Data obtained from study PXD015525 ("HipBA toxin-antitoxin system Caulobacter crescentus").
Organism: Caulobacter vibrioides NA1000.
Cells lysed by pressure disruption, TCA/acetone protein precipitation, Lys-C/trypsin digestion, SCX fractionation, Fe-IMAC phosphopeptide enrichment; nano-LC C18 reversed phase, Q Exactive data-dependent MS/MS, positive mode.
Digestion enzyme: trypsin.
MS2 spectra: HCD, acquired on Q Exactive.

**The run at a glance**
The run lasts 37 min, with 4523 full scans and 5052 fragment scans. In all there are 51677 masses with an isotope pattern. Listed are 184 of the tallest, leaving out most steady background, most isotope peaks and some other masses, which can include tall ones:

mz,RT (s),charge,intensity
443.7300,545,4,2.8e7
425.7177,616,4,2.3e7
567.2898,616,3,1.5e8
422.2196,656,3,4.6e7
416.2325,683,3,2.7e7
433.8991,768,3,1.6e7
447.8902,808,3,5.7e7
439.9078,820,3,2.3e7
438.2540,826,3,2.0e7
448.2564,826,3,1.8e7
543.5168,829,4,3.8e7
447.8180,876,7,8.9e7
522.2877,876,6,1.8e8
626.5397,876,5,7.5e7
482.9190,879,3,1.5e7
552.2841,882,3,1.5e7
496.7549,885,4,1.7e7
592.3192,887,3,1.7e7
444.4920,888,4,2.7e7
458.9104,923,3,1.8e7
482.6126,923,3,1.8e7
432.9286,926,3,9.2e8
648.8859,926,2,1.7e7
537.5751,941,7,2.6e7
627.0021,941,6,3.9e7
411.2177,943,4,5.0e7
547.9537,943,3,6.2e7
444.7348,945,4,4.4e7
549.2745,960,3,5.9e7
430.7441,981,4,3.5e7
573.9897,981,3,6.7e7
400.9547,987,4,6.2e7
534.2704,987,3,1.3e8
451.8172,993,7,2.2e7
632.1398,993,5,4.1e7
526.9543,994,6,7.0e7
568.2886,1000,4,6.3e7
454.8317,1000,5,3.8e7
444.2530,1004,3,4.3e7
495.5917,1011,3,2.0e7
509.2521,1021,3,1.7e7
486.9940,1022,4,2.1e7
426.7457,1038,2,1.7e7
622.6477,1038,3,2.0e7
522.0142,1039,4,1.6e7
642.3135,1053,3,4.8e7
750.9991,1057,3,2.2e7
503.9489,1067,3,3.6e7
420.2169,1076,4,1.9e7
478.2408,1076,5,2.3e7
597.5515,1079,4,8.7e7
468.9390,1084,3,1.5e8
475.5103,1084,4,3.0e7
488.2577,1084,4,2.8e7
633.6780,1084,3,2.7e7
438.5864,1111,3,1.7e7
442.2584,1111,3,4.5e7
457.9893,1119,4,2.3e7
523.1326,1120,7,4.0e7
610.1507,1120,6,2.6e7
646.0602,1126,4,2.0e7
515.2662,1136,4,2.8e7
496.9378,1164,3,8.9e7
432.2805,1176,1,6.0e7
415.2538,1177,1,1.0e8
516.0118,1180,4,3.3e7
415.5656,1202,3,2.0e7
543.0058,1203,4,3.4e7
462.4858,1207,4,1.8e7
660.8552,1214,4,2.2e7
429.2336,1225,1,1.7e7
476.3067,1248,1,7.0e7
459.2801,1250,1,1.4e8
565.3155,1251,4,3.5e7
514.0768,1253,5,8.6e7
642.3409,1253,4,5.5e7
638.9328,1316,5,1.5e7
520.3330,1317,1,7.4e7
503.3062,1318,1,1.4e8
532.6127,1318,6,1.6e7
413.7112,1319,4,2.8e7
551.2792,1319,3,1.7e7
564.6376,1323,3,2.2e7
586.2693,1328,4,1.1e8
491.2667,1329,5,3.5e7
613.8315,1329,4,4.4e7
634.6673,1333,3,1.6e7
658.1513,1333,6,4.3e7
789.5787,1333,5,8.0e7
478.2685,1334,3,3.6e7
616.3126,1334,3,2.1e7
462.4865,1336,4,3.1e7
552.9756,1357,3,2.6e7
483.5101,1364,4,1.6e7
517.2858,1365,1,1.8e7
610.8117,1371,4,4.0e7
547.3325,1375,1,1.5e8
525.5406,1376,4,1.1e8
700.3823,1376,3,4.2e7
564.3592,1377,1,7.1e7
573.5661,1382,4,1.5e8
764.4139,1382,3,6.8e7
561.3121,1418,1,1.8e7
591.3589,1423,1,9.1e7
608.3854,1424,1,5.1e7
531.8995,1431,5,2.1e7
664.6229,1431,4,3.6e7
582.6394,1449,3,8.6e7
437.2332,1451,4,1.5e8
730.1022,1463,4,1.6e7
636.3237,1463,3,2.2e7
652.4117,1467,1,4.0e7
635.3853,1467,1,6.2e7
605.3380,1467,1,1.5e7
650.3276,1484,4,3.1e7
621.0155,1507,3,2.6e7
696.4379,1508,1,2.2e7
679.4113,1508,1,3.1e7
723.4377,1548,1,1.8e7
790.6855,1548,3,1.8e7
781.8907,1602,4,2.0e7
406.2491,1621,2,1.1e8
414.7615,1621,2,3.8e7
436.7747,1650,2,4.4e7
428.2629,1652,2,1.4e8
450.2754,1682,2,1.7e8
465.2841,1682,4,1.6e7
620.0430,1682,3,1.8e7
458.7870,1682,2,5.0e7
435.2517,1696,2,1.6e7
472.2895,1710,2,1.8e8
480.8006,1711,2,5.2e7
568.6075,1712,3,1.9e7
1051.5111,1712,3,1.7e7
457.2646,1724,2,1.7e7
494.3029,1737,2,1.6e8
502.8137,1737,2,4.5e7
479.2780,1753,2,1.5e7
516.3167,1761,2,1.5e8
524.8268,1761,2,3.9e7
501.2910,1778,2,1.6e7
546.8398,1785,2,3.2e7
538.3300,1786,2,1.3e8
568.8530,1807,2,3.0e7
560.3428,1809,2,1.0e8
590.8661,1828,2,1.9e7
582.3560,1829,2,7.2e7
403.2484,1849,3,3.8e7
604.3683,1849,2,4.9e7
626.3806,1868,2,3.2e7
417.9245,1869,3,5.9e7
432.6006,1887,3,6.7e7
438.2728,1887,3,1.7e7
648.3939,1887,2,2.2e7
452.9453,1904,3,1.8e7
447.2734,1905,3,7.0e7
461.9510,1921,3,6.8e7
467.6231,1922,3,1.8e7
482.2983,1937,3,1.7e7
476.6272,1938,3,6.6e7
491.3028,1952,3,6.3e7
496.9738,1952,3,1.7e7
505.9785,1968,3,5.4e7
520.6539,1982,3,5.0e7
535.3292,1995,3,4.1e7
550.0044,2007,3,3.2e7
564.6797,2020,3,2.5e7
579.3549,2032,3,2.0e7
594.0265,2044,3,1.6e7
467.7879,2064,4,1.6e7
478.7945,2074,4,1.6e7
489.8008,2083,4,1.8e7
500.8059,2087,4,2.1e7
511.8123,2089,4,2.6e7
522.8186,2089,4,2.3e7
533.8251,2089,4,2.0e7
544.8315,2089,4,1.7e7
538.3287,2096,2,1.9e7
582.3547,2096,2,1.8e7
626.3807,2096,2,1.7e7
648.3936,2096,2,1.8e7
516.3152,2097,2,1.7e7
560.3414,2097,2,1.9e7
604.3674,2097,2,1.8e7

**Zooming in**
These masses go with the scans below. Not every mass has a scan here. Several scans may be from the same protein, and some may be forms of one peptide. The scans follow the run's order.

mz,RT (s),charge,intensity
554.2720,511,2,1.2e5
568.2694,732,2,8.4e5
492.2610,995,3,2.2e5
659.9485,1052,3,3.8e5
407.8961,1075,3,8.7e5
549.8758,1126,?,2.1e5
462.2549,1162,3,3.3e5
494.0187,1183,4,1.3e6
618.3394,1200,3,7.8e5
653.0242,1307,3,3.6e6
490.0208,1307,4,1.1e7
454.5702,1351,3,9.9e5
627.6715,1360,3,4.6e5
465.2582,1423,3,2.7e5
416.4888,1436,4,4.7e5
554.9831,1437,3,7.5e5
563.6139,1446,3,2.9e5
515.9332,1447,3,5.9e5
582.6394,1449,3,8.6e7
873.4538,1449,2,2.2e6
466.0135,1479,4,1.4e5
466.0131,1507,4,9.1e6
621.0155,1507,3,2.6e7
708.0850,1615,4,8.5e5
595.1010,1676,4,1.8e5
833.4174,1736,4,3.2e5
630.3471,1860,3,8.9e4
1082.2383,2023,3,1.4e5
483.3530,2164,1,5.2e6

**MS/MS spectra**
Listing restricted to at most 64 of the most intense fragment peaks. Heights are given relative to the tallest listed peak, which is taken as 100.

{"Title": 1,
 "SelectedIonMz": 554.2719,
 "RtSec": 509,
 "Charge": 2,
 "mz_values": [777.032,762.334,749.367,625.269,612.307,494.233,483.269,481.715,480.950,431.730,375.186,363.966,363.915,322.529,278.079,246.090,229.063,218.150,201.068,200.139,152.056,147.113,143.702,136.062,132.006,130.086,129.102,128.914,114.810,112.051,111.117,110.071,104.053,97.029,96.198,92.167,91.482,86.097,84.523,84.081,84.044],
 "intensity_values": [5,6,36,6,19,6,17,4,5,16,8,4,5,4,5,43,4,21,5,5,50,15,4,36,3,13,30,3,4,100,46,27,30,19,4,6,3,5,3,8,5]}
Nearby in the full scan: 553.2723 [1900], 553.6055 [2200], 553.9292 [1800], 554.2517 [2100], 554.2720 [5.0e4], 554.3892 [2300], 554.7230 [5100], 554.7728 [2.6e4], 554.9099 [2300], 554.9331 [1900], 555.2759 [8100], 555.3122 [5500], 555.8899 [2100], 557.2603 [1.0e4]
Peak identities:
147.113,y1
218.150,y2
483.269,y4
612.307,y5
749.367,y6
375.186,y6^2+
431.730,y7^2+
246.090,b2
625.269,b5
762.334,b6
129.102,y1-H2O
130.086,y1-NH3
200.139,y2-H2O
229.063,b2-NH3
494.233,int(NIHE)
84.044,Imm-E-H2O
84.081,Imm-K-NH3
86.097,Imm-L/I
104.053,Imm-M
110.071,Imm-H
Interpretation: MNIHEHQAK (0.99)
Protein: Succinate--CoA ligase [ADP-forming] subunit beta (sucC, B8GYZ1)

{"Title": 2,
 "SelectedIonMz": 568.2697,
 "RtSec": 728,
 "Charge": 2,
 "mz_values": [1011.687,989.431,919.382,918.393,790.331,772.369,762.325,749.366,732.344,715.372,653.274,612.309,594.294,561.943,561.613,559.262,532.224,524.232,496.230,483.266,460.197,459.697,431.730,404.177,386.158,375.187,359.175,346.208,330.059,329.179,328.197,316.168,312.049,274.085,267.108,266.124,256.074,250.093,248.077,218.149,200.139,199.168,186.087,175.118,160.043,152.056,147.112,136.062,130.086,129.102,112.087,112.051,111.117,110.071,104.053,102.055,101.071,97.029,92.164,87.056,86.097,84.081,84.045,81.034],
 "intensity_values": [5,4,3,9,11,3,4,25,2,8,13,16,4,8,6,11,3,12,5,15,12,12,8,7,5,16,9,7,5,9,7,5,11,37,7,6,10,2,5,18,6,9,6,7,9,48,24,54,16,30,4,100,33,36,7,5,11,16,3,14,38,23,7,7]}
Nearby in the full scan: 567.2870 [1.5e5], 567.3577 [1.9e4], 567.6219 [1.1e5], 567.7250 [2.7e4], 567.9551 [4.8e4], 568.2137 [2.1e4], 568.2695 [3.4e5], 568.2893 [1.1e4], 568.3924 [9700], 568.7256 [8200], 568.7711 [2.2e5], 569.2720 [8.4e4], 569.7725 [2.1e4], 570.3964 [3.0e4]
Compared with scan 1, this peptide measures about 28.00 Da heavier. The peaks in common include scan 1's y1, y2, y4, y5, y6, y6^2+ and y7^2+. Moved by the same mass: scan 1's b2 to 274.085, b5 to 653.274, b6 to 790.331.
Peak identities:
147.112,y1
218.149,y2
346.208,y3
483.266,y4
612.309,y5
749.366,y6
375.187,y6^2+
431.730,y7^2+
160.043,b1
274.085,b2
524.232,b4
653.274,b5
790.331,b6
918.393,b7
459.697,b7^2+
989.431,b8
129.102,y1-H2O
130.086,y1-NH3
200.139,y2-H2O
328.197,y3-H2O
329.179,y3-NH3
594.294,y5-H2O
732.344,y6-NH3
256.074,b2-H2O
359.175,a3
496.230,a4
559.262,prec-H2O^2+
266.124,int(HQ)
267.108,int(HE)
532.224,int(HEHQ)
84.045,Imm-E-H2O
84.081,Imm-K-NH3
86.097,Imm-L/I
87.056,Imm-N
101.071,Imm-Q
102.055,Imm-E
104.053,Imm-M
110.071,Imm-H
460.197,b7^2+ 13C
Interpretation: (fo)-MNIHEHQAK (0.90)
Protein: Succinate--CoA ligase [ADP-forming] subunit beta (sucC, B8GYZ1)

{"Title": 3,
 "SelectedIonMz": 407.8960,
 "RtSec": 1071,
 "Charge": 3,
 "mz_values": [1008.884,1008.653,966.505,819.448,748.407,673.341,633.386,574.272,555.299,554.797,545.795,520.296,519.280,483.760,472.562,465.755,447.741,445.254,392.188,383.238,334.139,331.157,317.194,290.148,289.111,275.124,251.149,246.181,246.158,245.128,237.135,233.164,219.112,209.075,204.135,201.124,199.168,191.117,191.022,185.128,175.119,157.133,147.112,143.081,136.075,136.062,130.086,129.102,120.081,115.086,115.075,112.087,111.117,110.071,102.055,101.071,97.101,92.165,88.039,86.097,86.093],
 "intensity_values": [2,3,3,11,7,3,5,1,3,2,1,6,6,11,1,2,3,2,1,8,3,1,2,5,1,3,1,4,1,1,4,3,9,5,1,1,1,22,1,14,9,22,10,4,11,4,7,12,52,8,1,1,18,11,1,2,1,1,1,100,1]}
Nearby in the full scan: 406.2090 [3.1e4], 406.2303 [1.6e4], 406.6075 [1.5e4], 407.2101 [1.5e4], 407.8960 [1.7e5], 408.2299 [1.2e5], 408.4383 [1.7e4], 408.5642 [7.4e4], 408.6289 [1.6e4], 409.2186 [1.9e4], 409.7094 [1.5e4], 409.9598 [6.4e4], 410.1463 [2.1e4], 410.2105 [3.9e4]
Peak identities:
147.112,y1
246.181,y2
383.238,y3
520.296,y4
633.386,y5
317.194,y5^2+
748.407,y6
819.448,y7
966.505,y8
483.760,y8^2+
519.280,y9^2+
554.797,y10^2+
185.128,b2
129.102,y1-H2O
130.086,y1-NH3
545.795,y10-H2O^2+
157.133,a2
115.086,int(AA-CO)
143.081,int(AA)
191.117,int(AF-CO)
219.112,int(AF)
237.135,int(HV)
251.149,int(LH)
275.124,int(HH)
290.148,int(AAF)
334.139,int(FAD)
86.097,Imm-L/I
88.039,Imm-D
110.071,Imm-H
120.081,Imm-F
555.299,y10^2+ 13C
Interpretation: IAAFADLHHVK (0.99)
Protein: D-mannonate dehydratase CC0532 (CC_0532, Q9AAR4)

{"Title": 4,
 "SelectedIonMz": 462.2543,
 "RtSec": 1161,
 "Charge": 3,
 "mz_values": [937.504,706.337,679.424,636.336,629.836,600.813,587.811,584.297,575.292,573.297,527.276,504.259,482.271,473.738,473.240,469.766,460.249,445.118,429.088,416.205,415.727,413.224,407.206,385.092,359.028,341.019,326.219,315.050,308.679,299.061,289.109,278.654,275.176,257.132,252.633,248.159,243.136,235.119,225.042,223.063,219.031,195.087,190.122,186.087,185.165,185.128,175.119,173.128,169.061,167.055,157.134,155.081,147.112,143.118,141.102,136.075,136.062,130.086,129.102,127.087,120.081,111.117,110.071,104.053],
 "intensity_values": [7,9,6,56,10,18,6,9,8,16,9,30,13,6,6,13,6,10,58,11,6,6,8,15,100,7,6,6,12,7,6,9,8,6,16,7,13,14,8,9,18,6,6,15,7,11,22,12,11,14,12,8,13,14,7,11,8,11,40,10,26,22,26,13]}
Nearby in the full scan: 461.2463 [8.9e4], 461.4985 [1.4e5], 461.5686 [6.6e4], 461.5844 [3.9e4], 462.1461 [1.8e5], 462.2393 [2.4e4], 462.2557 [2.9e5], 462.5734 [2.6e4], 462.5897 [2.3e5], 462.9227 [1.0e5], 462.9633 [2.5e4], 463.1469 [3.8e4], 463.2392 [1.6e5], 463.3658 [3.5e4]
Peak identities:
175.119,y1
407.206,y3
504.259,y4
252.633,y4^2+
575.292,y5
706.337,y6
587.811,y10^2+
636.336,y11^2+
679.424,b6
104.053,Imm-M
Interpretation: LPNRVVMAPMTR (0.90)
Protein: Old yellow enzyme (OYE)-family NADH:flavin oxidoreductase (CCNA_02213, A0A0H3C8H7)

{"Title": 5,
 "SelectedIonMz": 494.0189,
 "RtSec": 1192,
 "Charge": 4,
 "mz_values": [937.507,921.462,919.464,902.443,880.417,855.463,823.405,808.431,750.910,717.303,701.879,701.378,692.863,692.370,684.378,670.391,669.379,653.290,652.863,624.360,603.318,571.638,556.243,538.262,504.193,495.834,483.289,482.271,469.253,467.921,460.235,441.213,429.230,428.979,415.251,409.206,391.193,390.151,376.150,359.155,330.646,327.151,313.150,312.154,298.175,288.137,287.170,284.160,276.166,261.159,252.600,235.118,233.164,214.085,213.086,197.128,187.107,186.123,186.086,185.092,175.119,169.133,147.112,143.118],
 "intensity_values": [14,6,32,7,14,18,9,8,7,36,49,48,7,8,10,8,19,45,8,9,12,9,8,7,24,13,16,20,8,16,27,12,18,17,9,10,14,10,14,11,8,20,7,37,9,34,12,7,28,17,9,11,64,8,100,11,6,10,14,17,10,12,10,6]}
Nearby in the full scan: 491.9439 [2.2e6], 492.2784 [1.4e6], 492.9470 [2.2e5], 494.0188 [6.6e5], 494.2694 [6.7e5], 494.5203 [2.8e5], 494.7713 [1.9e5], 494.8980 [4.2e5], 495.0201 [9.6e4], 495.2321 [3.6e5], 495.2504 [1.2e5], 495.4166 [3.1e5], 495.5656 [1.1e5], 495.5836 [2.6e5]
Peak identities:
147.112,y1
919.464,y8
460.235,y8^2+
603.318,y11^2+
701.378,y13^2+
467.921,y13^3+
750.910,y14^2+
808.431,y15^2+
571.638,y16^3+
428.979,y16^4+
261.159,b2
186.123,y2-H2O
187.107,y2-NH3
902.443,y8-NH3
692.370,y13-H2O^2+
692.863,y13-NH3^2+
233.164,a2
287.170,int(TGK)
298.175,int(PVT)
312.154,int(PDV)
409.206,int(PDVP)
483.289,int(PVTGK)
429.230,y16^4+ 13C
701.879,y13^2+ 13C
Interpretation: IFPDVPVTGKPAEVRM(diox)GK (0.35)
Protein: Large ribosomal subunit protein uL16 (rplP, B8H4E1), if the peptide is right

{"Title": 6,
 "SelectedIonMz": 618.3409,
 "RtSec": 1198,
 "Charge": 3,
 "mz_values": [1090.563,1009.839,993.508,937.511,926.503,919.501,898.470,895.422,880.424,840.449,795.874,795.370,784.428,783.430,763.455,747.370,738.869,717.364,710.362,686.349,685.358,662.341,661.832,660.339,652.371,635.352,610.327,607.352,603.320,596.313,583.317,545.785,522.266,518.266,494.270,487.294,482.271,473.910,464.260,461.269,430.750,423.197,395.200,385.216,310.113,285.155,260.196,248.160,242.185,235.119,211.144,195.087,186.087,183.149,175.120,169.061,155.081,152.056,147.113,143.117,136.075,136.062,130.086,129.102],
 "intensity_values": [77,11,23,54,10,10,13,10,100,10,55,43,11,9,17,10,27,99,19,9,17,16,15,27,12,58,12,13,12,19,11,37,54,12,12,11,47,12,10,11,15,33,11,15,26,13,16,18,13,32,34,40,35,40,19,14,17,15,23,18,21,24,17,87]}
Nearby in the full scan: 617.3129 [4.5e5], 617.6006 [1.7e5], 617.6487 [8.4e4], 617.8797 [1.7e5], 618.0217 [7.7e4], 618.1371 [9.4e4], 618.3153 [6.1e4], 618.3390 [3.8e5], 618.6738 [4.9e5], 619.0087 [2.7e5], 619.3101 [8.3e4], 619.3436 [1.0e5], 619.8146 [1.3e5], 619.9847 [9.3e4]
Peak identities:
175.120,y1
603.320,y7
660.339,y8
717.364,y9
880.424,y10
993.508,y11
1090.563,y12
545.785,y12^2+
195.087,b2
310.113,b3
423.197,b4
522.266,b5
635.352,b6
763.455,b7
430.750,b8^2+
487.294,b9^2+
385.216,y4-NH3
395.200,a4
494.270,a5
607.352,a6
183.149,int(PL-CO)
211.144,int(PL)
242.185,int(LK)
136.075,Imm-Y
Interpretation: HGDIVLKPLYGGGGSGVAR (0.99)
Protein: Glutathione synthetase (gshB, Q9ABS9)

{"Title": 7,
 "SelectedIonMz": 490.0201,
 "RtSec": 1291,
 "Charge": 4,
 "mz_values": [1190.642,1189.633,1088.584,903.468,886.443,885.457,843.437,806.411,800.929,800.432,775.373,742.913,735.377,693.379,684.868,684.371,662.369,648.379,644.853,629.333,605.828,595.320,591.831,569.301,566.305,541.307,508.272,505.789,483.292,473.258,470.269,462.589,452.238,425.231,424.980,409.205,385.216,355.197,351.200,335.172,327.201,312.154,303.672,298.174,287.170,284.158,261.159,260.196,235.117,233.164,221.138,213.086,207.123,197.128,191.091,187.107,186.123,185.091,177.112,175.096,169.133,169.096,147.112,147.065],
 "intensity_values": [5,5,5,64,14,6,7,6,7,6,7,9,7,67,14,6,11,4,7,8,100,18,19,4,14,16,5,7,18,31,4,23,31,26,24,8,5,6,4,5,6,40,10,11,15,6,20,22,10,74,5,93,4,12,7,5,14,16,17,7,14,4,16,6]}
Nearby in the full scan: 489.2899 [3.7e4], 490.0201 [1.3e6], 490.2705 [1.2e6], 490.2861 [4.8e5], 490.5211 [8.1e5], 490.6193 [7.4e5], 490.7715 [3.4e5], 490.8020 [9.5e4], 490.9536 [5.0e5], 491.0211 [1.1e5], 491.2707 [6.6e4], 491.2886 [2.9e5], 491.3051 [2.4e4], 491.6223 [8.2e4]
Peak identities:
147.112,y1
303.672,y5^2+
735.377,y6
806.411,y7
903.468,y8
452.238,y8^2+
1088.584,y10
1189.633,y11
595.320,y11^2+
644.853,y12^2+
693.379,y13^2+
462.589,y13^3+
742.913,y14^2+
800.432,y15^2+
566.305,y16^3+
424.980,y16^4+
261.159,b2
186.123,y2-H2O
187.107,y2-NH3
287.170,y3-CH4SO
885.457,y8-H2O
886.443,y8-NH3
684.371,y13-H2O^2+
684.868,y13-NH3^2+
233.164,a2
298.174,int(PVT)
312.154,int(PDV)
355.197,int(PVTG)
385.216,int(EVR)
409.205,int(PDVP)
483.292,int(PVTGK)
508.272,int(PDVPV)
425.231,y16^4+ 13C
800.929,y15^2+ 13C
1190.642,y11 13C
Interpretation: IFPDVPVTGKPAEVRM(ox)GK (0.99)
Protein: Large ribosomal subunit protein uL16 (rplP, B8H4E1)

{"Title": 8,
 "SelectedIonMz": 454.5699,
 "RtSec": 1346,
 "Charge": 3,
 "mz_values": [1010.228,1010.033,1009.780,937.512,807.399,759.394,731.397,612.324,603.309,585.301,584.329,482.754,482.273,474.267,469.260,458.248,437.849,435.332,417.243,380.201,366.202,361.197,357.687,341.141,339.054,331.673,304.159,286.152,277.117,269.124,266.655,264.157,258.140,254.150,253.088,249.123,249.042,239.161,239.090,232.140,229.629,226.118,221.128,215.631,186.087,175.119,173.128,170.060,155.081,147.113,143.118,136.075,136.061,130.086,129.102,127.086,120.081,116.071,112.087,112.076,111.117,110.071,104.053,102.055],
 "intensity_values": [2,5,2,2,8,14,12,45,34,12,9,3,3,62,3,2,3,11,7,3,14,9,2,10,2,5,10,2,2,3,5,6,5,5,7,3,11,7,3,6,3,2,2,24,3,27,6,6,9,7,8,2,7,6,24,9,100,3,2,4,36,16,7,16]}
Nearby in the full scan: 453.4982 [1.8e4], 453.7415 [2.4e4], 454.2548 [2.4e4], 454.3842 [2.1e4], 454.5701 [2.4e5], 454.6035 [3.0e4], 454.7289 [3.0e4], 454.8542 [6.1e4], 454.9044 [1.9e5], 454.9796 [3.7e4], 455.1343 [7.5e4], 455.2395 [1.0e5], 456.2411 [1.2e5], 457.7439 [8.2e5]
Peak identities:
175.119,y1
304.159,y2
417.243,y3
474.267,y4
603.309,y5
807.399,y7
361.197,b3
458.248,b4
229.629,b4^2+
612.324,b6
759.394,b7
380.201,b7^2+
286.152,y2-H2O
585.301,y5-H2O
584.329,a6
731.397,a7
127.086,int(GP-CO)
155.081,int(GP)
249.123,int(FE-CO)
277.117,int(FE)
102.055,Imm-E
112.087,Imm-R-NH3
120.081,Imm-F
Interpretation: FRGPPGFEGLER (0.99)
Protein: YicC-family protein (CCNA_01752, A0A0H3C858)

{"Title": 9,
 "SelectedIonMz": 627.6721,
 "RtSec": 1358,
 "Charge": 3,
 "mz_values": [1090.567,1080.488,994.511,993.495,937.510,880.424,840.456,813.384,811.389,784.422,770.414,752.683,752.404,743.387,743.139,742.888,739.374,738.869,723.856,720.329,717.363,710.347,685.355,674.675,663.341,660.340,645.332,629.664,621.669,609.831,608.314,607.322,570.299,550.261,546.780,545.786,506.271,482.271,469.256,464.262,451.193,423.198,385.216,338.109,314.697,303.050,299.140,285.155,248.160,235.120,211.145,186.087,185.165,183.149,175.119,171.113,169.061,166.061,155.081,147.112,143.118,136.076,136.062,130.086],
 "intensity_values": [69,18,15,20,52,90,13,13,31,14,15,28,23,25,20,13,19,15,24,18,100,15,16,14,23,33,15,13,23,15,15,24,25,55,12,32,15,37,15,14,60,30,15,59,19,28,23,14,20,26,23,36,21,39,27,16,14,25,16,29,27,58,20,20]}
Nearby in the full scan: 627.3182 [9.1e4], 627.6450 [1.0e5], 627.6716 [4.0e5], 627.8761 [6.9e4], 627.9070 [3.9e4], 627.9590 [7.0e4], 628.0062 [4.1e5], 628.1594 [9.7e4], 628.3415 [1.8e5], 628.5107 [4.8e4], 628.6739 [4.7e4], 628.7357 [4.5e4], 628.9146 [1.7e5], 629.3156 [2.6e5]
Relative to scan 6, the neutral mass is about 27.99 Da heavier. Recurring here: scan 6's y1, y8, y9, y10, y12 and y12^2+. Moved by the same mass: scan 6's b3 to 338.109, b4 to 451.193, b5 to 550.261, b6 to 663.341.
Peak identities:
175.119,y1
660.340,y8
717.363,y9
880.424,y10
1090.567,y12
545.786,y12^2+
609.831,y13^2+
166.061,b1
338.109,b3
451.193,b4
550.261,b5
663.341,b6
385.216,y4-NH3
645.332,b6-H2O
423.198,a4
621.669,prec-H2O^3+
143.118,int(VA-CO)
171.113,int(VA)
183.149,int(PL-CO)
211.145,int(PL)
136.076,Imm-Y
Interpretation: (fo)-HGDIVLKPLYGGGGSGVAR (0.90)
Protein: Glutathione synthetase (gshB, Q9ABS9)

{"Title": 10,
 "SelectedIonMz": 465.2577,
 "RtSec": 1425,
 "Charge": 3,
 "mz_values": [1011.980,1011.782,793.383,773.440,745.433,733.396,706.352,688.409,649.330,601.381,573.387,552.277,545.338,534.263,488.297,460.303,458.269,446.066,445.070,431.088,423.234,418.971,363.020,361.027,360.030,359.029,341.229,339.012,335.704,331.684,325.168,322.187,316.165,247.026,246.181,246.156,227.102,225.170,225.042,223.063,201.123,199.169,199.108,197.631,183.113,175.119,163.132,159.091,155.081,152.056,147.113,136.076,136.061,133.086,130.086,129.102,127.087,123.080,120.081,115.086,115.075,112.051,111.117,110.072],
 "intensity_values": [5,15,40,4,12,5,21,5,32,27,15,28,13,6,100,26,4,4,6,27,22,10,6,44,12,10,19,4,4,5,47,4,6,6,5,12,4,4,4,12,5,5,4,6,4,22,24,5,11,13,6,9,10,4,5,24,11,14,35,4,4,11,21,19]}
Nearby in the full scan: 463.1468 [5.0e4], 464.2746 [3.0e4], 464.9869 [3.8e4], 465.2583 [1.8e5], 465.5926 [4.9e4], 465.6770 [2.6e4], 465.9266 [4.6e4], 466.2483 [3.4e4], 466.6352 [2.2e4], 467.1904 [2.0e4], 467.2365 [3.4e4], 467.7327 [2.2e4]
Peak identities:
175.119,y1
322.187,y2
423.234,y3
552.277,y4
649.330,y5
325.168,y5^2+
706.352,y6
793.383,y7
341.229,b3
488.297,b4
601.381,b5
688.409,b6
745.433,b7
534.263,y4-H2O
316.165,y5-H2O^2+
127.087,b2-NH3^2+
335.704,b6-H2O^2+
460.303,a4
573.387,a5
155.081,int(GP)
183.113,int(IS-H2O)
199.108,int(PE-CO)
201.123,int(IS)
227.102,int(PE)
120.081,Imm-F
Interpretation: RIAFISGPETFR (0.99)
Protein: LacI-family transcriptional regulator (CCNA_01556, A0A0H3C7Q7)

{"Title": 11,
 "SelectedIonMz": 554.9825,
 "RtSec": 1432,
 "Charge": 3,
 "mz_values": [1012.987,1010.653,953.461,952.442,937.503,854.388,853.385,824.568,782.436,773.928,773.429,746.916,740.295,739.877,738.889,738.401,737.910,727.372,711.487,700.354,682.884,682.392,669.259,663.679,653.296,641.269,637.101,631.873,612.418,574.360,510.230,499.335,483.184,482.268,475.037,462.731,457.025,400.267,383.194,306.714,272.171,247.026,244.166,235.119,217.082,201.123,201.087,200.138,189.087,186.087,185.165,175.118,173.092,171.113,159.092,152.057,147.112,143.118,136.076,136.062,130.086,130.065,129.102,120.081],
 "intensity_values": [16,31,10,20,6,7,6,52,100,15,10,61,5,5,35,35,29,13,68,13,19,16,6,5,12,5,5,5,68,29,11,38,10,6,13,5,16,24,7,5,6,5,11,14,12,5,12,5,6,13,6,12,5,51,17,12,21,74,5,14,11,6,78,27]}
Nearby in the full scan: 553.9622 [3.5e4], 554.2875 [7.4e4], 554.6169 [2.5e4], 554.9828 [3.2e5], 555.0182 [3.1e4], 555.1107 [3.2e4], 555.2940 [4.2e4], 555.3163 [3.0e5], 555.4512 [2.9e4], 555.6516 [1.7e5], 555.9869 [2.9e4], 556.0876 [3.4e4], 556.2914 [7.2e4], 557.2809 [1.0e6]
Peak identities:
147.112,y1
244.166,y2
400.267,y3
499.335,y4
612.418,y5
306.714,y5^2+
711.487,y6
824.568,y7
1010.653,y8
574.360,y9^2+
631.873,y10^2+
682.392,y11^2+
746.916,y12^2+
782.436,y13^2+
171.113,b2
653.296,b6
952.442,b8
129.102,y1-H2O
130.086,y1-NH3
737.910,y12-H2O^2+
738.401,y12-NH3^2+
773.429,y13-H2O^2+
773.928,y13-NH3^2+
383.194,b4-H2O
143.118,a2
173.092,int(AE-CO)
189.087,int(TD-CO)
201.087,int(AE)
217.082,int(TD)
483.184,int(ETDH)
159.092,Imm-W
Interpretation: VAETDHWLVLVRPK (0.99)
Protein: Histidine triad (HIT) hydrolase (CCNA_01215, A0A0H3C7E5)

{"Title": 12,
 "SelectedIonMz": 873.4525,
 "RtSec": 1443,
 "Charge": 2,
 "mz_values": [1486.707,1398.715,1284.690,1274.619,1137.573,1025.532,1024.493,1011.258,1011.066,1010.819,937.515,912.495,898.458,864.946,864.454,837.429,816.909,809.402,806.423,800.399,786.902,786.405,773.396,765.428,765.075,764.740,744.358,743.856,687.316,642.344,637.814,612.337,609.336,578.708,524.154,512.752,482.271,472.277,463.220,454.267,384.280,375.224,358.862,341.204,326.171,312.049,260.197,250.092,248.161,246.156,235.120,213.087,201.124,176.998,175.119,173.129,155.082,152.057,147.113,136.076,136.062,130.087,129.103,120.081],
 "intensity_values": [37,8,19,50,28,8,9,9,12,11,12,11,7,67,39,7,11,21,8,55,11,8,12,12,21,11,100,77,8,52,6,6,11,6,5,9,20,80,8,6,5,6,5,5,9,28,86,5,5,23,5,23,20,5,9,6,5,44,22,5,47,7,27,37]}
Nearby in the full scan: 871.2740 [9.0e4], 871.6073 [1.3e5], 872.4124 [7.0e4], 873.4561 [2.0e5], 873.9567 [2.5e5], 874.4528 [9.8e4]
Peak identities:
147.113,y1
260.197,y2
375.224,y3
472.277,y4
609.336,y5
765.428,y6
912.495,y7
642.344,y11^2+
1398.715,y12
773.396,y13^2+
816.909,y14^2+
201.124,b2
463.220,b4
1137.573,b10
1274.619,b11
637.814,b11^2+
1486.707,b13
743.856,b13^2+
800.399,b14^2+
129.103,y1-H2O
130.087,y1-NH3
454.267,y4-H2O
173.129,a2
864.454,prec-H2O^2+
864.946,prec-NH3^2+
213.087,int(PD)
235.120,int(HP)
326.171,int(PDI)
120.081,Imm-F
744.358,b13^2+ 13C
Interpretation: LSFDGNSLFRHPDIK (0.99)
Protein: Succinate--CoA ligase [ADP-forming] subunit beta (sucC, B8GYZ1)

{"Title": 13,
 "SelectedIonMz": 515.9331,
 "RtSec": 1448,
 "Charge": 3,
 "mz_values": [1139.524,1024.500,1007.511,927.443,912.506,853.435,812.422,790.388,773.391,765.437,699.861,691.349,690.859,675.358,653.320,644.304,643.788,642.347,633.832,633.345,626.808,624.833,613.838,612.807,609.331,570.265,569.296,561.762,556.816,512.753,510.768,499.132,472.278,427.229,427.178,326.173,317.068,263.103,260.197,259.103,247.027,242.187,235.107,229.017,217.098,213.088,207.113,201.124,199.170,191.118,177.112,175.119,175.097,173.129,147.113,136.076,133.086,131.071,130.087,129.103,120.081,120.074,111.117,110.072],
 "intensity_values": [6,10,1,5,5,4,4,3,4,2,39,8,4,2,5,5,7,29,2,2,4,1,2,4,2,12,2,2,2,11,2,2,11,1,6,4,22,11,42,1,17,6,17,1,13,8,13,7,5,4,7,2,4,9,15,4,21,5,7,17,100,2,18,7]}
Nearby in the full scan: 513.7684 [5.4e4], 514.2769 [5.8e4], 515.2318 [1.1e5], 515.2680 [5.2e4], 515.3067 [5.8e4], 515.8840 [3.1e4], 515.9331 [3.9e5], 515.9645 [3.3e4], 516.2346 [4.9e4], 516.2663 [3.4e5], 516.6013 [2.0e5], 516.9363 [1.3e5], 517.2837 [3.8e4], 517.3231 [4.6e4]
Compared with scan 12, this peptide measures about 200.11 Da lighter. The peaks in common include scan 12's y1, y2, y4, y5, y6, y7 and y11^2+. Shifted by that mass: scan 12's b4 to 263.103 (b2 here).
Peak identities:
147.113,y1
260.197,y2
472.278,y4
609.331,y5
765.437,y6
912.506,y7
556.816,y9^2+
613.838,y10^2+
642.347,y11^2+
699.861,y12^2+
263.103,b2
129.103,y1-H2O
130.087,y1-NH3
242.187,y2-H2O
633.345,y11-H2O^2+
633.832,y11-NH3^2+
690.859,y12-H2O^2+
235.107,a2
773.391,prec^2+
173.129,int(SL-CO)
201.124,int(SL)
213.088,int(PD)
259.103,int(GNS)
326.173,int(PDI)
110.072,Imm-H
120.081,Imm-F
Interpretation: FDGNSLFRHPDIK (0.99)
Protein: Succinate--CoA ligase [ADP-forming] subunit beta (sucC, B8GYZ1)

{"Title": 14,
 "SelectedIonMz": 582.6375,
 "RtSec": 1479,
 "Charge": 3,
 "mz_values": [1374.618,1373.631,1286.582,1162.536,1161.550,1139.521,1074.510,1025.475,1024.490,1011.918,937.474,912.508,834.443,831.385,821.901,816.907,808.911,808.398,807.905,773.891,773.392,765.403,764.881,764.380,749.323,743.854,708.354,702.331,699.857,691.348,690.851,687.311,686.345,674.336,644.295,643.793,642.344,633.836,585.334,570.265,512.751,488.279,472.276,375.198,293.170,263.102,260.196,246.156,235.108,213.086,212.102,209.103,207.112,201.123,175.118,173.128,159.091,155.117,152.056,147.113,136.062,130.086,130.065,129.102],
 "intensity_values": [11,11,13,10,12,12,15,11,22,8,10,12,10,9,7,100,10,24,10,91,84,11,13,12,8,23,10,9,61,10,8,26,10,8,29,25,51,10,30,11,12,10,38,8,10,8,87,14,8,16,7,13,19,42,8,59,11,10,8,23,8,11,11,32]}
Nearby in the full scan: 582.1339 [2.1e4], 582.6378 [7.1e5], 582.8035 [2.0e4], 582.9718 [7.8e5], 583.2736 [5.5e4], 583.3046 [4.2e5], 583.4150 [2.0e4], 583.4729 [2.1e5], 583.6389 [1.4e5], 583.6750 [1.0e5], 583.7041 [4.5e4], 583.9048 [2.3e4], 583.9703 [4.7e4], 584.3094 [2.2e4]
The same neutral mass as scan 12, at another charge. Shared peaks include that scan's b13^2+, y1, y2, y4, y7, y11^2+, y13^2+ and y14^2+.
Peak identities:
147.113,y1
260.196,y2
472.276,y4
912.508,y7
642.344,y11^2+
699.857,y12^2+
773.392,y13^2+
816.907,y14^2+
201.123,b2
686.345,b12^2+
743.854,b13^2+
129.102,y1-H2O
130.086,y1-NH3
633.836,y11-NH3^2+
690.851,y12-H2O^2+
691.348,y12-NH3^2+
764.380,y13-H2O^2+
764.881,y13-NH3^2+
807.905,y14-H2O^2+
808.398,y14-NH3^2+
173.128,a2
207.112,int(SF-CO)
213.086,int(PD)
235.108,int(SF)
263.102,int(FD)
773.891,y13^2+ 13C
Interpretation: LSFDGNSLFRHPDIK (0.99)
Protein: Succinate--CoA ligase [ADP-forming] subunit beta (sucC, B8GYZ1)

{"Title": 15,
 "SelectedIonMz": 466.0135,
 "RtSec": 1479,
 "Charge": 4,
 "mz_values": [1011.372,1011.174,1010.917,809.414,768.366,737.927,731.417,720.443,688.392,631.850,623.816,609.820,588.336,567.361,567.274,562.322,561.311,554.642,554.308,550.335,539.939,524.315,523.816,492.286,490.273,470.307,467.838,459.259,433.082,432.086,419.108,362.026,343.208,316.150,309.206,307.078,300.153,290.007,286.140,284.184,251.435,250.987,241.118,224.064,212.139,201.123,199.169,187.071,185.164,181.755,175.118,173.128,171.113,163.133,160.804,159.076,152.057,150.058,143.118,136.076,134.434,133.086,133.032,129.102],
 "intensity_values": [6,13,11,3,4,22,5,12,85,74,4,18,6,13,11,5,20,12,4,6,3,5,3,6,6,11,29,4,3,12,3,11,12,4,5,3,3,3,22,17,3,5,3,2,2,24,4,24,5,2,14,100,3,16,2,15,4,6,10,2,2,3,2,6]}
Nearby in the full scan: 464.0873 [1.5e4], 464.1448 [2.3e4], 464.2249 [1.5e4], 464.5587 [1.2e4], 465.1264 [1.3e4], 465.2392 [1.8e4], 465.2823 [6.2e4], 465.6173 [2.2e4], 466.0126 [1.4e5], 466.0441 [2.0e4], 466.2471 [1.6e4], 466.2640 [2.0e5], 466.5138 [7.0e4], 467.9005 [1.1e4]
Peak identities:
175.118,y1
470.307,y4
567.361,y5
284.184,y5^2+
523.816,y9^2+
588.336,y10^2+
631.850,y11^2+
688.392,y12^2+
459.259,y12^3+
737.927,y13^2+
492.286,y13^3+
554.308,y15^3+
201.123,b2
316.150,b3
550.335,y5-NH3
173.128,a2
143.118,int(AV-CO)
159.076,int(DA-CO)
171.113,int(AV)
187.071,int(DA)
286.140,int(DAV)
300.153,int(LDA)
343.208,int(VSR)
Interpretation: SLDAVLSEVSRHPPVVR (0.99)
Protein: Superoxide dismutase (CCNA_01855, A0A0H3C8Y7)

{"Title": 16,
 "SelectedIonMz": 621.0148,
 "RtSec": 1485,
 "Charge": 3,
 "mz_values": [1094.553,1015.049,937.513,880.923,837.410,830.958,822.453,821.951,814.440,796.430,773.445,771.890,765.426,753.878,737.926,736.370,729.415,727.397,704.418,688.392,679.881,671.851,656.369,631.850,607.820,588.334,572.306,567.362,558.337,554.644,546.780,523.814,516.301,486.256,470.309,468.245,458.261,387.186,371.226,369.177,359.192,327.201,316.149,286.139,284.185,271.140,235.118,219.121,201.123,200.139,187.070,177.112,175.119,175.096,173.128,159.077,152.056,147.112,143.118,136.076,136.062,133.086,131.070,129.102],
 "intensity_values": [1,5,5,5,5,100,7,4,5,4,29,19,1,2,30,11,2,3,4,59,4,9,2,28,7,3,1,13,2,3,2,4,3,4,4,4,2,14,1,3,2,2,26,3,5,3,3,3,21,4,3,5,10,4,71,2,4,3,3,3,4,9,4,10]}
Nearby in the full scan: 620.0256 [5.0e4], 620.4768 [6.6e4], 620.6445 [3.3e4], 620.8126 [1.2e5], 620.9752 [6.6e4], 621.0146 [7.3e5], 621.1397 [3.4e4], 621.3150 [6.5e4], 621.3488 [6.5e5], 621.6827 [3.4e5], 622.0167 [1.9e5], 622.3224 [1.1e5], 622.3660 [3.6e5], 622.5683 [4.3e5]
Same neutral mass as scan 15, at another charge and at about the same time. Shared peaks include that scan's y4, y5, y5^2+, y9^2+, y10^2+, y11^2+, y12^2+ and y13^2+.
Peak identities:
175.119,y1
470.309,y4
567.362,y5
284.185,y5^2+
704.418,y6
523.814,y9^2+
588.334,y10^2+
631.850,y11^2+
688.392,y12^2+
737.926,y13^2+
773.445,y14^2+
830.958,y15^2+
201.123,b2
316.149,b3
387.186,b4
486.256,b5
679.881,y12-NH3^2+
729.415,y13-NH3^2+
821.951,y15-H2O^2+
822.453,y15-NH3^2+
369.177,b4-H2O
468.245,b5-H2O
173.128,a2
359.192,a4
458.261,a5
159.077,int(DA-CO)
187.070,int(DA)
235.118,int(HP)
286.139,int(DAV)
371.226,int(AVLS)
Interpretation: SLDAVLSEVSRHPPVVR (0.99)
Protein: Superoxide dismutase (CCNA_01855, A0A0H3C8Y7)

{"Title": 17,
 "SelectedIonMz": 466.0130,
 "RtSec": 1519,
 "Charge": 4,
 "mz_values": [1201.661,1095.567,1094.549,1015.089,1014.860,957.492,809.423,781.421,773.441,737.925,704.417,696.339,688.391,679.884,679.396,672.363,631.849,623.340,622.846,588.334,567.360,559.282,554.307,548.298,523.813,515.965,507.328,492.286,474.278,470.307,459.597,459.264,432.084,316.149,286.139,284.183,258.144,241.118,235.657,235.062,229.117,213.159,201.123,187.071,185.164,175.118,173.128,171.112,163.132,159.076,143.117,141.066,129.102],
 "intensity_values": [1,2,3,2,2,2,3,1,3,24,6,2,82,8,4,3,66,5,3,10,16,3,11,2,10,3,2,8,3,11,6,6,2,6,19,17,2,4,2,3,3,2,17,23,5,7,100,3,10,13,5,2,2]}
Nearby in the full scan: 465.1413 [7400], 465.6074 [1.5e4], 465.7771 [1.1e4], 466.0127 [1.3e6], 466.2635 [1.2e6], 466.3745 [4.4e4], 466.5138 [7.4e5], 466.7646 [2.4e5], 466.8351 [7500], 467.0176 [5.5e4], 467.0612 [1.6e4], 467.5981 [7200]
The same neutral mass as scan 16, at another charge. The peaks in common include that scan's y5^2+, y6, y9^2+, y10^2+, y11^2+, y12^2+, y13^2+ and y14^2+.
Peak identities:
175.118,y1
470.307,y4
235.657,y4^2+
567.360,y5
284.183,y5^2+
704.417,y6
474.278,y8^2+
523.813,y9^2+
588.334,y10^2+
631.849,y11^2+
688.391,y12^2+
459.264,y12^3+
737.925,y13^2+
492.286,y13^3+
773.441,y14^2+
515.965,y14^3+
554.307,y15^3+
201.123,b2
316.149,b3
622.846,y11-H2O^2+
623.340,y11-NH3^2+
679.884,y12-NH3^2+
173.128,a2
143.117,int(AV-CO)
159.076,int(DA-CO)
171.112,int(AV)
185.164,int(VL-CO)
187.071,int(DA)
213.159,int(VL)
229.117,int(LD)
286.139,int(DAV)
459.597,y12^3+ 13C
Interpretation: SLDAVLSEVSRHPPVVR (0.99)
Protein: Superoxide dismutase (CCNA_01855, A0A0H3C8Y7)

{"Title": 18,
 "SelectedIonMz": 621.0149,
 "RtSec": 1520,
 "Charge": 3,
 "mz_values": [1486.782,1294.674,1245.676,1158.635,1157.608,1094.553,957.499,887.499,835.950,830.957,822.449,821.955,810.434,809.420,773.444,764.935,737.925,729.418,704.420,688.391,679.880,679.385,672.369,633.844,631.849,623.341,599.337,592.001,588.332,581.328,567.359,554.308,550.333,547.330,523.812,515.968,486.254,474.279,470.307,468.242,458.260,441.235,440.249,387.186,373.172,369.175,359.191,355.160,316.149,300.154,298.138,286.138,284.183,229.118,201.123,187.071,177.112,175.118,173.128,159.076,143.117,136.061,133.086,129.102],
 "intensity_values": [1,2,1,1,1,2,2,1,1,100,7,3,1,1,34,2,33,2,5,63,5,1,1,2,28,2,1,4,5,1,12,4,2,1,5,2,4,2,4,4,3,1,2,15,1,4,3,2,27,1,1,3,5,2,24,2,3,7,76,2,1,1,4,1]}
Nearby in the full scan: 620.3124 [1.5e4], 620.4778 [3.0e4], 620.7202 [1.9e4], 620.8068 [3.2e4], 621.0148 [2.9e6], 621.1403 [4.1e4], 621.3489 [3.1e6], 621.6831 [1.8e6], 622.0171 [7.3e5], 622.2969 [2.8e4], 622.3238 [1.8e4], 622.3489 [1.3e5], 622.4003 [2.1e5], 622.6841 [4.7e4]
The same neutral mass as scan 17, in a different charge state and at about the same time. The peaks in common include scan 17's y9^2+, y10^2+, y11^2+, y12^2+, y13^2+, y14^2+, y14^3+ and y15^3+.
Peak identities:
175.118,y1
470.307,y4
567.359,y5
284.183,y5^2+
704.420,y6
474.279,y8^2+
523.812,y9^2+
588.332,y10^2+
631.849,y11^2+
688.391,y12^2+
737.925,y13^2+
773.444,y14^2+
515.968,y14^3+
830.957,y15^2+
554.308,y15^3+
887.499,y16^2+
592.001,y16^3+
201.123,b2
316.149,b3
387.186,b4
486.254,b5
599.337,b6
1157.608,b11
1294.674,b12
550.333,y5-NH3
1158.635,y10-NH3
1245.676,y11-NH3
623.341,y11-NH3^2+
679.385,y12-H2O^2+
679.880,y12-NH3^2+
729.418,y13-NH3^2+
764.935,y14-NH3^2+
821.955,y15-H2O^2+
822.449,y15-NH3^2+
298.138,b3-H2O
369.175,b4-H2O
468.242,b5-H2O
581.328,b6-H2O
173.128,a2
359.191,a4
458.260,a5
159.076,int(DA-CO)
187.071,int(DA)
229.118,int(LD)
286.138,int(DAV)
300.154,int(LDA)
Interpretation: SLDAVLSEVSRHPPVVR (0.99)
Protein: Superoxide dismutase (CCNA_01855, A0A0H3C8Y7)

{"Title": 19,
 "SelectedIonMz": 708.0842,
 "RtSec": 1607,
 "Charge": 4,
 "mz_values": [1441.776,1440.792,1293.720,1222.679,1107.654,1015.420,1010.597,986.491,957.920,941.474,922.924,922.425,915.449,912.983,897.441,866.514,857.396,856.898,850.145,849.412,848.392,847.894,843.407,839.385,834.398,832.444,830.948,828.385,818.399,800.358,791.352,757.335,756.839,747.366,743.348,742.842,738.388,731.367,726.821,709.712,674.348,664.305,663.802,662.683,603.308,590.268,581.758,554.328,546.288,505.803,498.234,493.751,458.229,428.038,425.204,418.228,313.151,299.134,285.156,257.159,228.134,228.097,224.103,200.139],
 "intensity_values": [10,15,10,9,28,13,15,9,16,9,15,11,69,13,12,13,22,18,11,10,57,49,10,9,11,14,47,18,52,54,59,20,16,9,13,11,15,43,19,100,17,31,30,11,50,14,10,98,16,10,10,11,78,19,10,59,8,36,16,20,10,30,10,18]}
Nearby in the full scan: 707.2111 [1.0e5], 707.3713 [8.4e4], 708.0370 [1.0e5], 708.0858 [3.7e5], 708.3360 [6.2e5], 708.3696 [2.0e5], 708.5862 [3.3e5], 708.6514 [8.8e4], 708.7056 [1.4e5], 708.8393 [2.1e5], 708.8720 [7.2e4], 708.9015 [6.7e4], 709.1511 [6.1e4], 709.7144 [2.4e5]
Peak identities:
418.228,y4
546.288,y6
603.308,y7
674.348,y8
731.367,y9
818.399,y10
915.449,y11
458.229,y11^2+
986.491,y12
493.751,y12^2+
590.268,b11^2+
663.802,b12^2+
756.839,b13^2+
800.358,b14^2+
856.898,b15^2+
922.425,b16^2+
897.441,y11-H2O
581.758,b11-NH3^2+
791.352,b14-H2O^2+
847.894,b15-H2O^2+
848.392,b15-NH3^2+
313.151,int(APSG)
664.305,b12^2+ 13C
757.335,b13^2+ 13C
857.396,b15^2+ 13C
922.924,b16^2+ 13C
Interpretation: NNAGGHYNHTLFWSLMAPSGAGGAPSSK (0.90)
Protein: Superoxide dismutase (CCNA_01855, A0A0H3C8Y7)

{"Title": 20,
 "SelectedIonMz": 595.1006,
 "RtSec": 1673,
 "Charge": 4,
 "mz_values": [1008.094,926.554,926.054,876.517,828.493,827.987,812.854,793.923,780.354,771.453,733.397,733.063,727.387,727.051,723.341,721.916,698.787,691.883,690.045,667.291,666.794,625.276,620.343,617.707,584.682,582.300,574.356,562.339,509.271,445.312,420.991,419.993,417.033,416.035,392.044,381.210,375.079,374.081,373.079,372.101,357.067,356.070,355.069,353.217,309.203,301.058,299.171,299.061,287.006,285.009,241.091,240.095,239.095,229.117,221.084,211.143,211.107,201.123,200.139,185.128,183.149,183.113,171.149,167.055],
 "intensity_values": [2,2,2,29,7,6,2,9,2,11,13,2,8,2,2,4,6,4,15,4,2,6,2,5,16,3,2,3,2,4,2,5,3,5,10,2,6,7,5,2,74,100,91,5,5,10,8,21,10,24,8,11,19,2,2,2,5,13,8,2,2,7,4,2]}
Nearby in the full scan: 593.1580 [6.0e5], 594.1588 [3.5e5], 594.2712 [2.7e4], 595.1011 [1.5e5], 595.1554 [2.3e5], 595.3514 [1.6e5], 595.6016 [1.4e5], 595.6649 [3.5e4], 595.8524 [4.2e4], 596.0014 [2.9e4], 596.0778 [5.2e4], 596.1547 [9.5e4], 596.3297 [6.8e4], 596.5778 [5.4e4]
Peak identities:
445.312,y4
574.356,y5
721.916,y13^2+
771.453,y14^2+
827.987,y15^2+
876.517,y16^2+
584.682,y16^3+
926.054,y17^2+
617.707,y17^3+
229.117,b2
211.107,b2-H2O
381.210,b4-H2O
509.271,b5-H2O
201.123,a2
828.493,y15^2+ 13C
926.554,y17^2+ 13C
Interpretation: EVGLQVPLVVRLEGTNVELGKK (0.90)
Protein: Succinate--CoA ligase [ADP-forming] subunit beta (sucC, B8GYZ1)

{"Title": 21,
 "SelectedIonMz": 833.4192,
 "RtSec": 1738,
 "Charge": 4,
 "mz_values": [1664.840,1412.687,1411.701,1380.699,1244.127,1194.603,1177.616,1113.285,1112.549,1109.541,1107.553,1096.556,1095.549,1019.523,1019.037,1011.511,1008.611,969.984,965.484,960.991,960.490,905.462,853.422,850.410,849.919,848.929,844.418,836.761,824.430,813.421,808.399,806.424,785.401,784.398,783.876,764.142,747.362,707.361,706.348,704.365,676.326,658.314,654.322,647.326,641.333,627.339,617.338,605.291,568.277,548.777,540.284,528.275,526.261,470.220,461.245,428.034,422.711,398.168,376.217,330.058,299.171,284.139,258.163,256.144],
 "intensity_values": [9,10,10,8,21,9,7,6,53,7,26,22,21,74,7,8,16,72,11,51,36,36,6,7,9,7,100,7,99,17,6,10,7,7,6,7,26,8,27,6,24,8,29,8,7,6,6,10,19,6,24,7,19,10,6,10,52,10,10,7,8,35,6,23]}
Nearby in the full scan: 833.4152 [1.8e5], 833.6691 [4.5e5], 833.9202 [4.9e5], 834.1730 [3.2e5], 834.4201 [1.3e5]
Peak identities:
376.217,y3
605.291,y5
676.326,y6
747.362,y7
844.418,y8
422.711,y8^2+
1411.701,y13
706.348,y13^2+
784.398,y14^2+
848.929,y15^2+
905.462,y16^2+
969.984,y17^2+
1019.523,y18^2+
1112.549,y19^2+
1011.511,y26^3+
299.171,b4
824.430,b9
461.245,b10^2+
1107.553,b11
647.326,b12^2+
960.490,b17^2+
1244.127,b22^2+
658.314,y6-H2O
960.991,y17-H2O^2+
806.424,b9-H2O
256.144,int(PW-CO)
284.139,int(PW)
398.168,int(PDGQ)
470.220,int(PWW)
528.275,int(ELER)
568.277,int(PPPFE)
Interpretation: GIGAKPDGQPWWVELERPPPFEPAANDTQK (0.99)
Protein: FAD:protein FMN transferase (CCNA_03158, A0A0H3CAW7)

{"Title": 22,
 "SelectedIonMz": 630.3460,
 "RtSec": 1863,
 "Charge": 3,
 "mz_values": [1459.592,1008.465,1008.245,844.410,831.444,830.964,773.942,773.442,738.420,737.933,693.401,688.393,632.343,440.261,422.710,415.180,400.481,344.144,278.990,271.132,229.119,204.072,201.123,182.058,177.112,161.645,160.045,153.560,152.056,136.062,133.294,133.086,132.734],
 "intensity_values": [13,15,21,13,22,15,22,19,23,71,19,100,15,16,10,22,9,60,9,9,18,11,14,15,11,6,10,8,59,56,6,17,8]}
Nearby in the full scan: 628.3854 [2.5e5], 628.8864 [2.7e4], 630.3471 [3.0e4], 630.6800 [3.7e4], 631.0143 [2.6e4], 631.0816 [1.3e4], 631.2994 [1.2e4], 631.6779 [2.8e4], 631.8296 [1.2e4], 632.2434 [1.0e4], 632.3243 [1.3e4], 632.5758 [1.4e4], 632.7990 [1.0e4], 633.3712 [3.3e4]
Peak identities:
688.393,y12^2+
737.933,y13^2+
773.442,y14^2+
830.964,y15^2+
229.119,b2
344.144,b3
415.180,b4
201.123,a2
773.942,y14^2+ 13C
Interpretation: (fo)-SLDAVLSEVSRHPPVVR (0.30); S(fo)LDAVLSEVSRHPPVVR (0.05)
Protein: Superoxide dismutase (CCNA_01855, A0A0H3C8Y7), if the peptide is right

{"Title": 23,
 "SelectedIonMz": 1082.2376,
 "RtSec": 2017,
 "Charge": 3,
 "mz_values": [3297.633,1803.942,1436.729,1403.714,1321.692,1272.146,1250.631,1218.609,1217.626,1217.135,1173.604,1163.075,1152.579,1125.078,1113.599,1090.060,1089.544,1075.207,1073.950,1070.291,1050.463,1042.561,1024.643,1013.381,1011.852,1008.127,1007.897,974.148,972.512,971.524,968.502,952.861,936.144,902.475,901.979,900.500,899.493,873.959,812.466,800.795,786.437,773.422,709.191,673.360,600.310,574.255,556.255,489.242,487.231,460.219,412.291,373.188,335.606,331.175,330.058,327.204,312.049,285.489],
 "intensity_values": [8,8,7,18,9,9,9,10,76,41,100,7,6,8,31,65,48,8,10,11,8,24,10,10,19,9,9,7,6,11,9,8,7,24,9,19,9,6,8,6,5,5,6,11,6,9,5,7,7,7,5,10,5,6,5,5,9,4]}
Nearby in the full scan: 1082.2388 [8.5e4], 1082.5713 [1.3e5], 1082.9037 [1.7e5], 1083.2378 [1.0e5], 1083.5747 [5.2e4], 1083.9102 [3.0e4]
Peak identities:
489.242,y4
673.360,y6
900.500,y8
971.524,y9
1042.561,y10
1113.599,y11
1321.692,y13
1436.729,y14
901.979,y18^2+
1089.544,y21^2+
1125.078,y22^2+
1173.604,y23^2+
1217.135,y24^2+
812.466,b8
899.493,b9
1272.146,y25-H2O^2+
327.204,int(VIGG)
373.188,int(PFQ)
460.219,int(PFQS)
1217.626,y24^2+ 13C
Interpretation: LVIGGPFQSPAPFMGPVIDAHAAAQVLAAQDR (0.90)
Protein: N-succinylglutamate 5-semialdehyde dehydrogenase 1 (astD1, Q9AAL5)

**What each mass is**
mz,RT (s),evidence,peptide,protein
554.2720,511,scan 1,MNIHEHQAK,sucC
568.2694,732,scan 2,(fo)-MNIHEHQAK,sucC
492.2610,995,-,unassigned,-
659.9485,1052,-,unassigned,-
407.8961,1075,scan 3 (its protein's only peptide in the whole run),IAAFADLHHVK,CC_0532 (rests on one peptide)
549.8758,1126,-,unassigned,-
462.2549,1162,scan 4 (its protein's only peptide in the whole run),LPNRVVMAPMTR,Old yellow enzyme (OYE)-family NADH:flavin oxidoreductase (A0A0H3C8H7) (rests on one peptide)
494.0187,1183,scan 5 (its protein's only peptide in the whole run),IFPDVPVTGKPAEVRM(diox)GK (only a guess),"rplP, if the peptide is right (rests on one peptide)"
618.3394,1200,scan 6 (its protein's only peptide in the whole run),HGDIVLKPLYGGGGSGVAR,gshB (rests on one peptide)
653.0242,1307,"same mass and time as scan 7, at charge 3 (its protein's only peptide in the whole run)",IFPDVPVTGKPAEVRM(ox)GK,rplP (rests on one peptide)
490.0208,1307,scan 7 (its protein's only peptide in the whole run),IFPDVPVTGKPAEVRM(ox)GK,rplP (rests on one peptide)
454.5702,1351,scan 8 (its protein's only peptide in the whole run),FRGPPGFEGLER,YicC-family protein (A0A0H3C858) (rests on one peptide)
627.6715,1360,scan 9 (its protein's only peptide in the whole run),(fo)-HGDIVLKPLYGGGGSGVAR,gshB (rests on one peptide)
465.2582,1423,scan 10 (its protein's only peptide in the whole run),RIAFISGPETFR,LacI-family transcriptional regulator (A0A0H3C7Q7) (rests on one peptide)
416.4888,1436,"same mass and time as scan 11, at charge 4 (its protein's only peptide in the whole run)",VAETDHWLVLVRPK,Histidine triad (HIT) hydrolase (A0A0H3C7E5) (rests on one peptide)
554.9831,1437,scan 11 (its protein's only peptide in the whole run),VAETDHWLVLVRPK,Histidine triad (HIT) hydrolase (A0A0H3C7E5) (rests on one peptide)
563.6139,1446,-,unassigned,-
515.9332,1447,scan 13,FDGNSLFRHPDIK,sucC
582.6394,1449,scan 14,LSFDGNSLFRHPDIK,sucC
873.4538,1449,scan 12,LSFDGNSLFRHPDIK,sucC
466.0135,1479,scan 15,SLDAVLSEVSRHPPVVR,Superoxide dismutase (A0A0H3C8Y7)
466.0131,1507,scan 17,SLDAVLSEVSRHPPVVR,Superoxide dismutase (A0A0H3C8Y7)
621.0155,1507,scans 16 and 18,SLDAVLSEVSRHPPVVR,Superoxide dismutase (A0A0H3C8Y7)
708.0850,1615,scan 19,NNAGGHYNHTLFWSLMAPSGAGGAPSSK,Superoxide dismutase (A0A0H3C8Y7)
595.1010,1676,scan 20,EVGLQVPLVVRLEGTNVELGKK,sucC
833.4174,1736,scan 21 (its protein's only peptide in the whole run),GIGAKPDGQPWWVELERPPPFEPAANDTQK,FAD:protein FMN transferase (A0A0H3CAW7) (rests on one peptide)
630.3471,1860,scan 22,(fo)-SLDAVLSEVSRHPPVVR (only a guess),"Superoxide dismutase (A0A0H3C8Y7), if the peptide is right"
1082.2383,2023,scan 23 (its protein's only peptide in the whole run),LVIGGPFQSPAPFMGPVIDAHAAAQVLAAQDR,astD1 (rests on one peptide)
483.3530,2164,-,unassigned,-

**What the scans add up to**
- Scans 1, 2, 12, 13, 14 and 20: 4 peptides of Succinate--CoA ligase [ADP-forming] subunit beta (sucC, B8GYZ1). These scans cover residues 1-9, 226-240 and 348-369 of its 399 residues.
- Scans 15, 16, 17, 18 and 19: 2 peptides of Superoxide dismutase (CCNA_01855, A0A0H3C8Y7). These scans cover residues 87-131 of its 238 residues. Scan 22 may belong here too.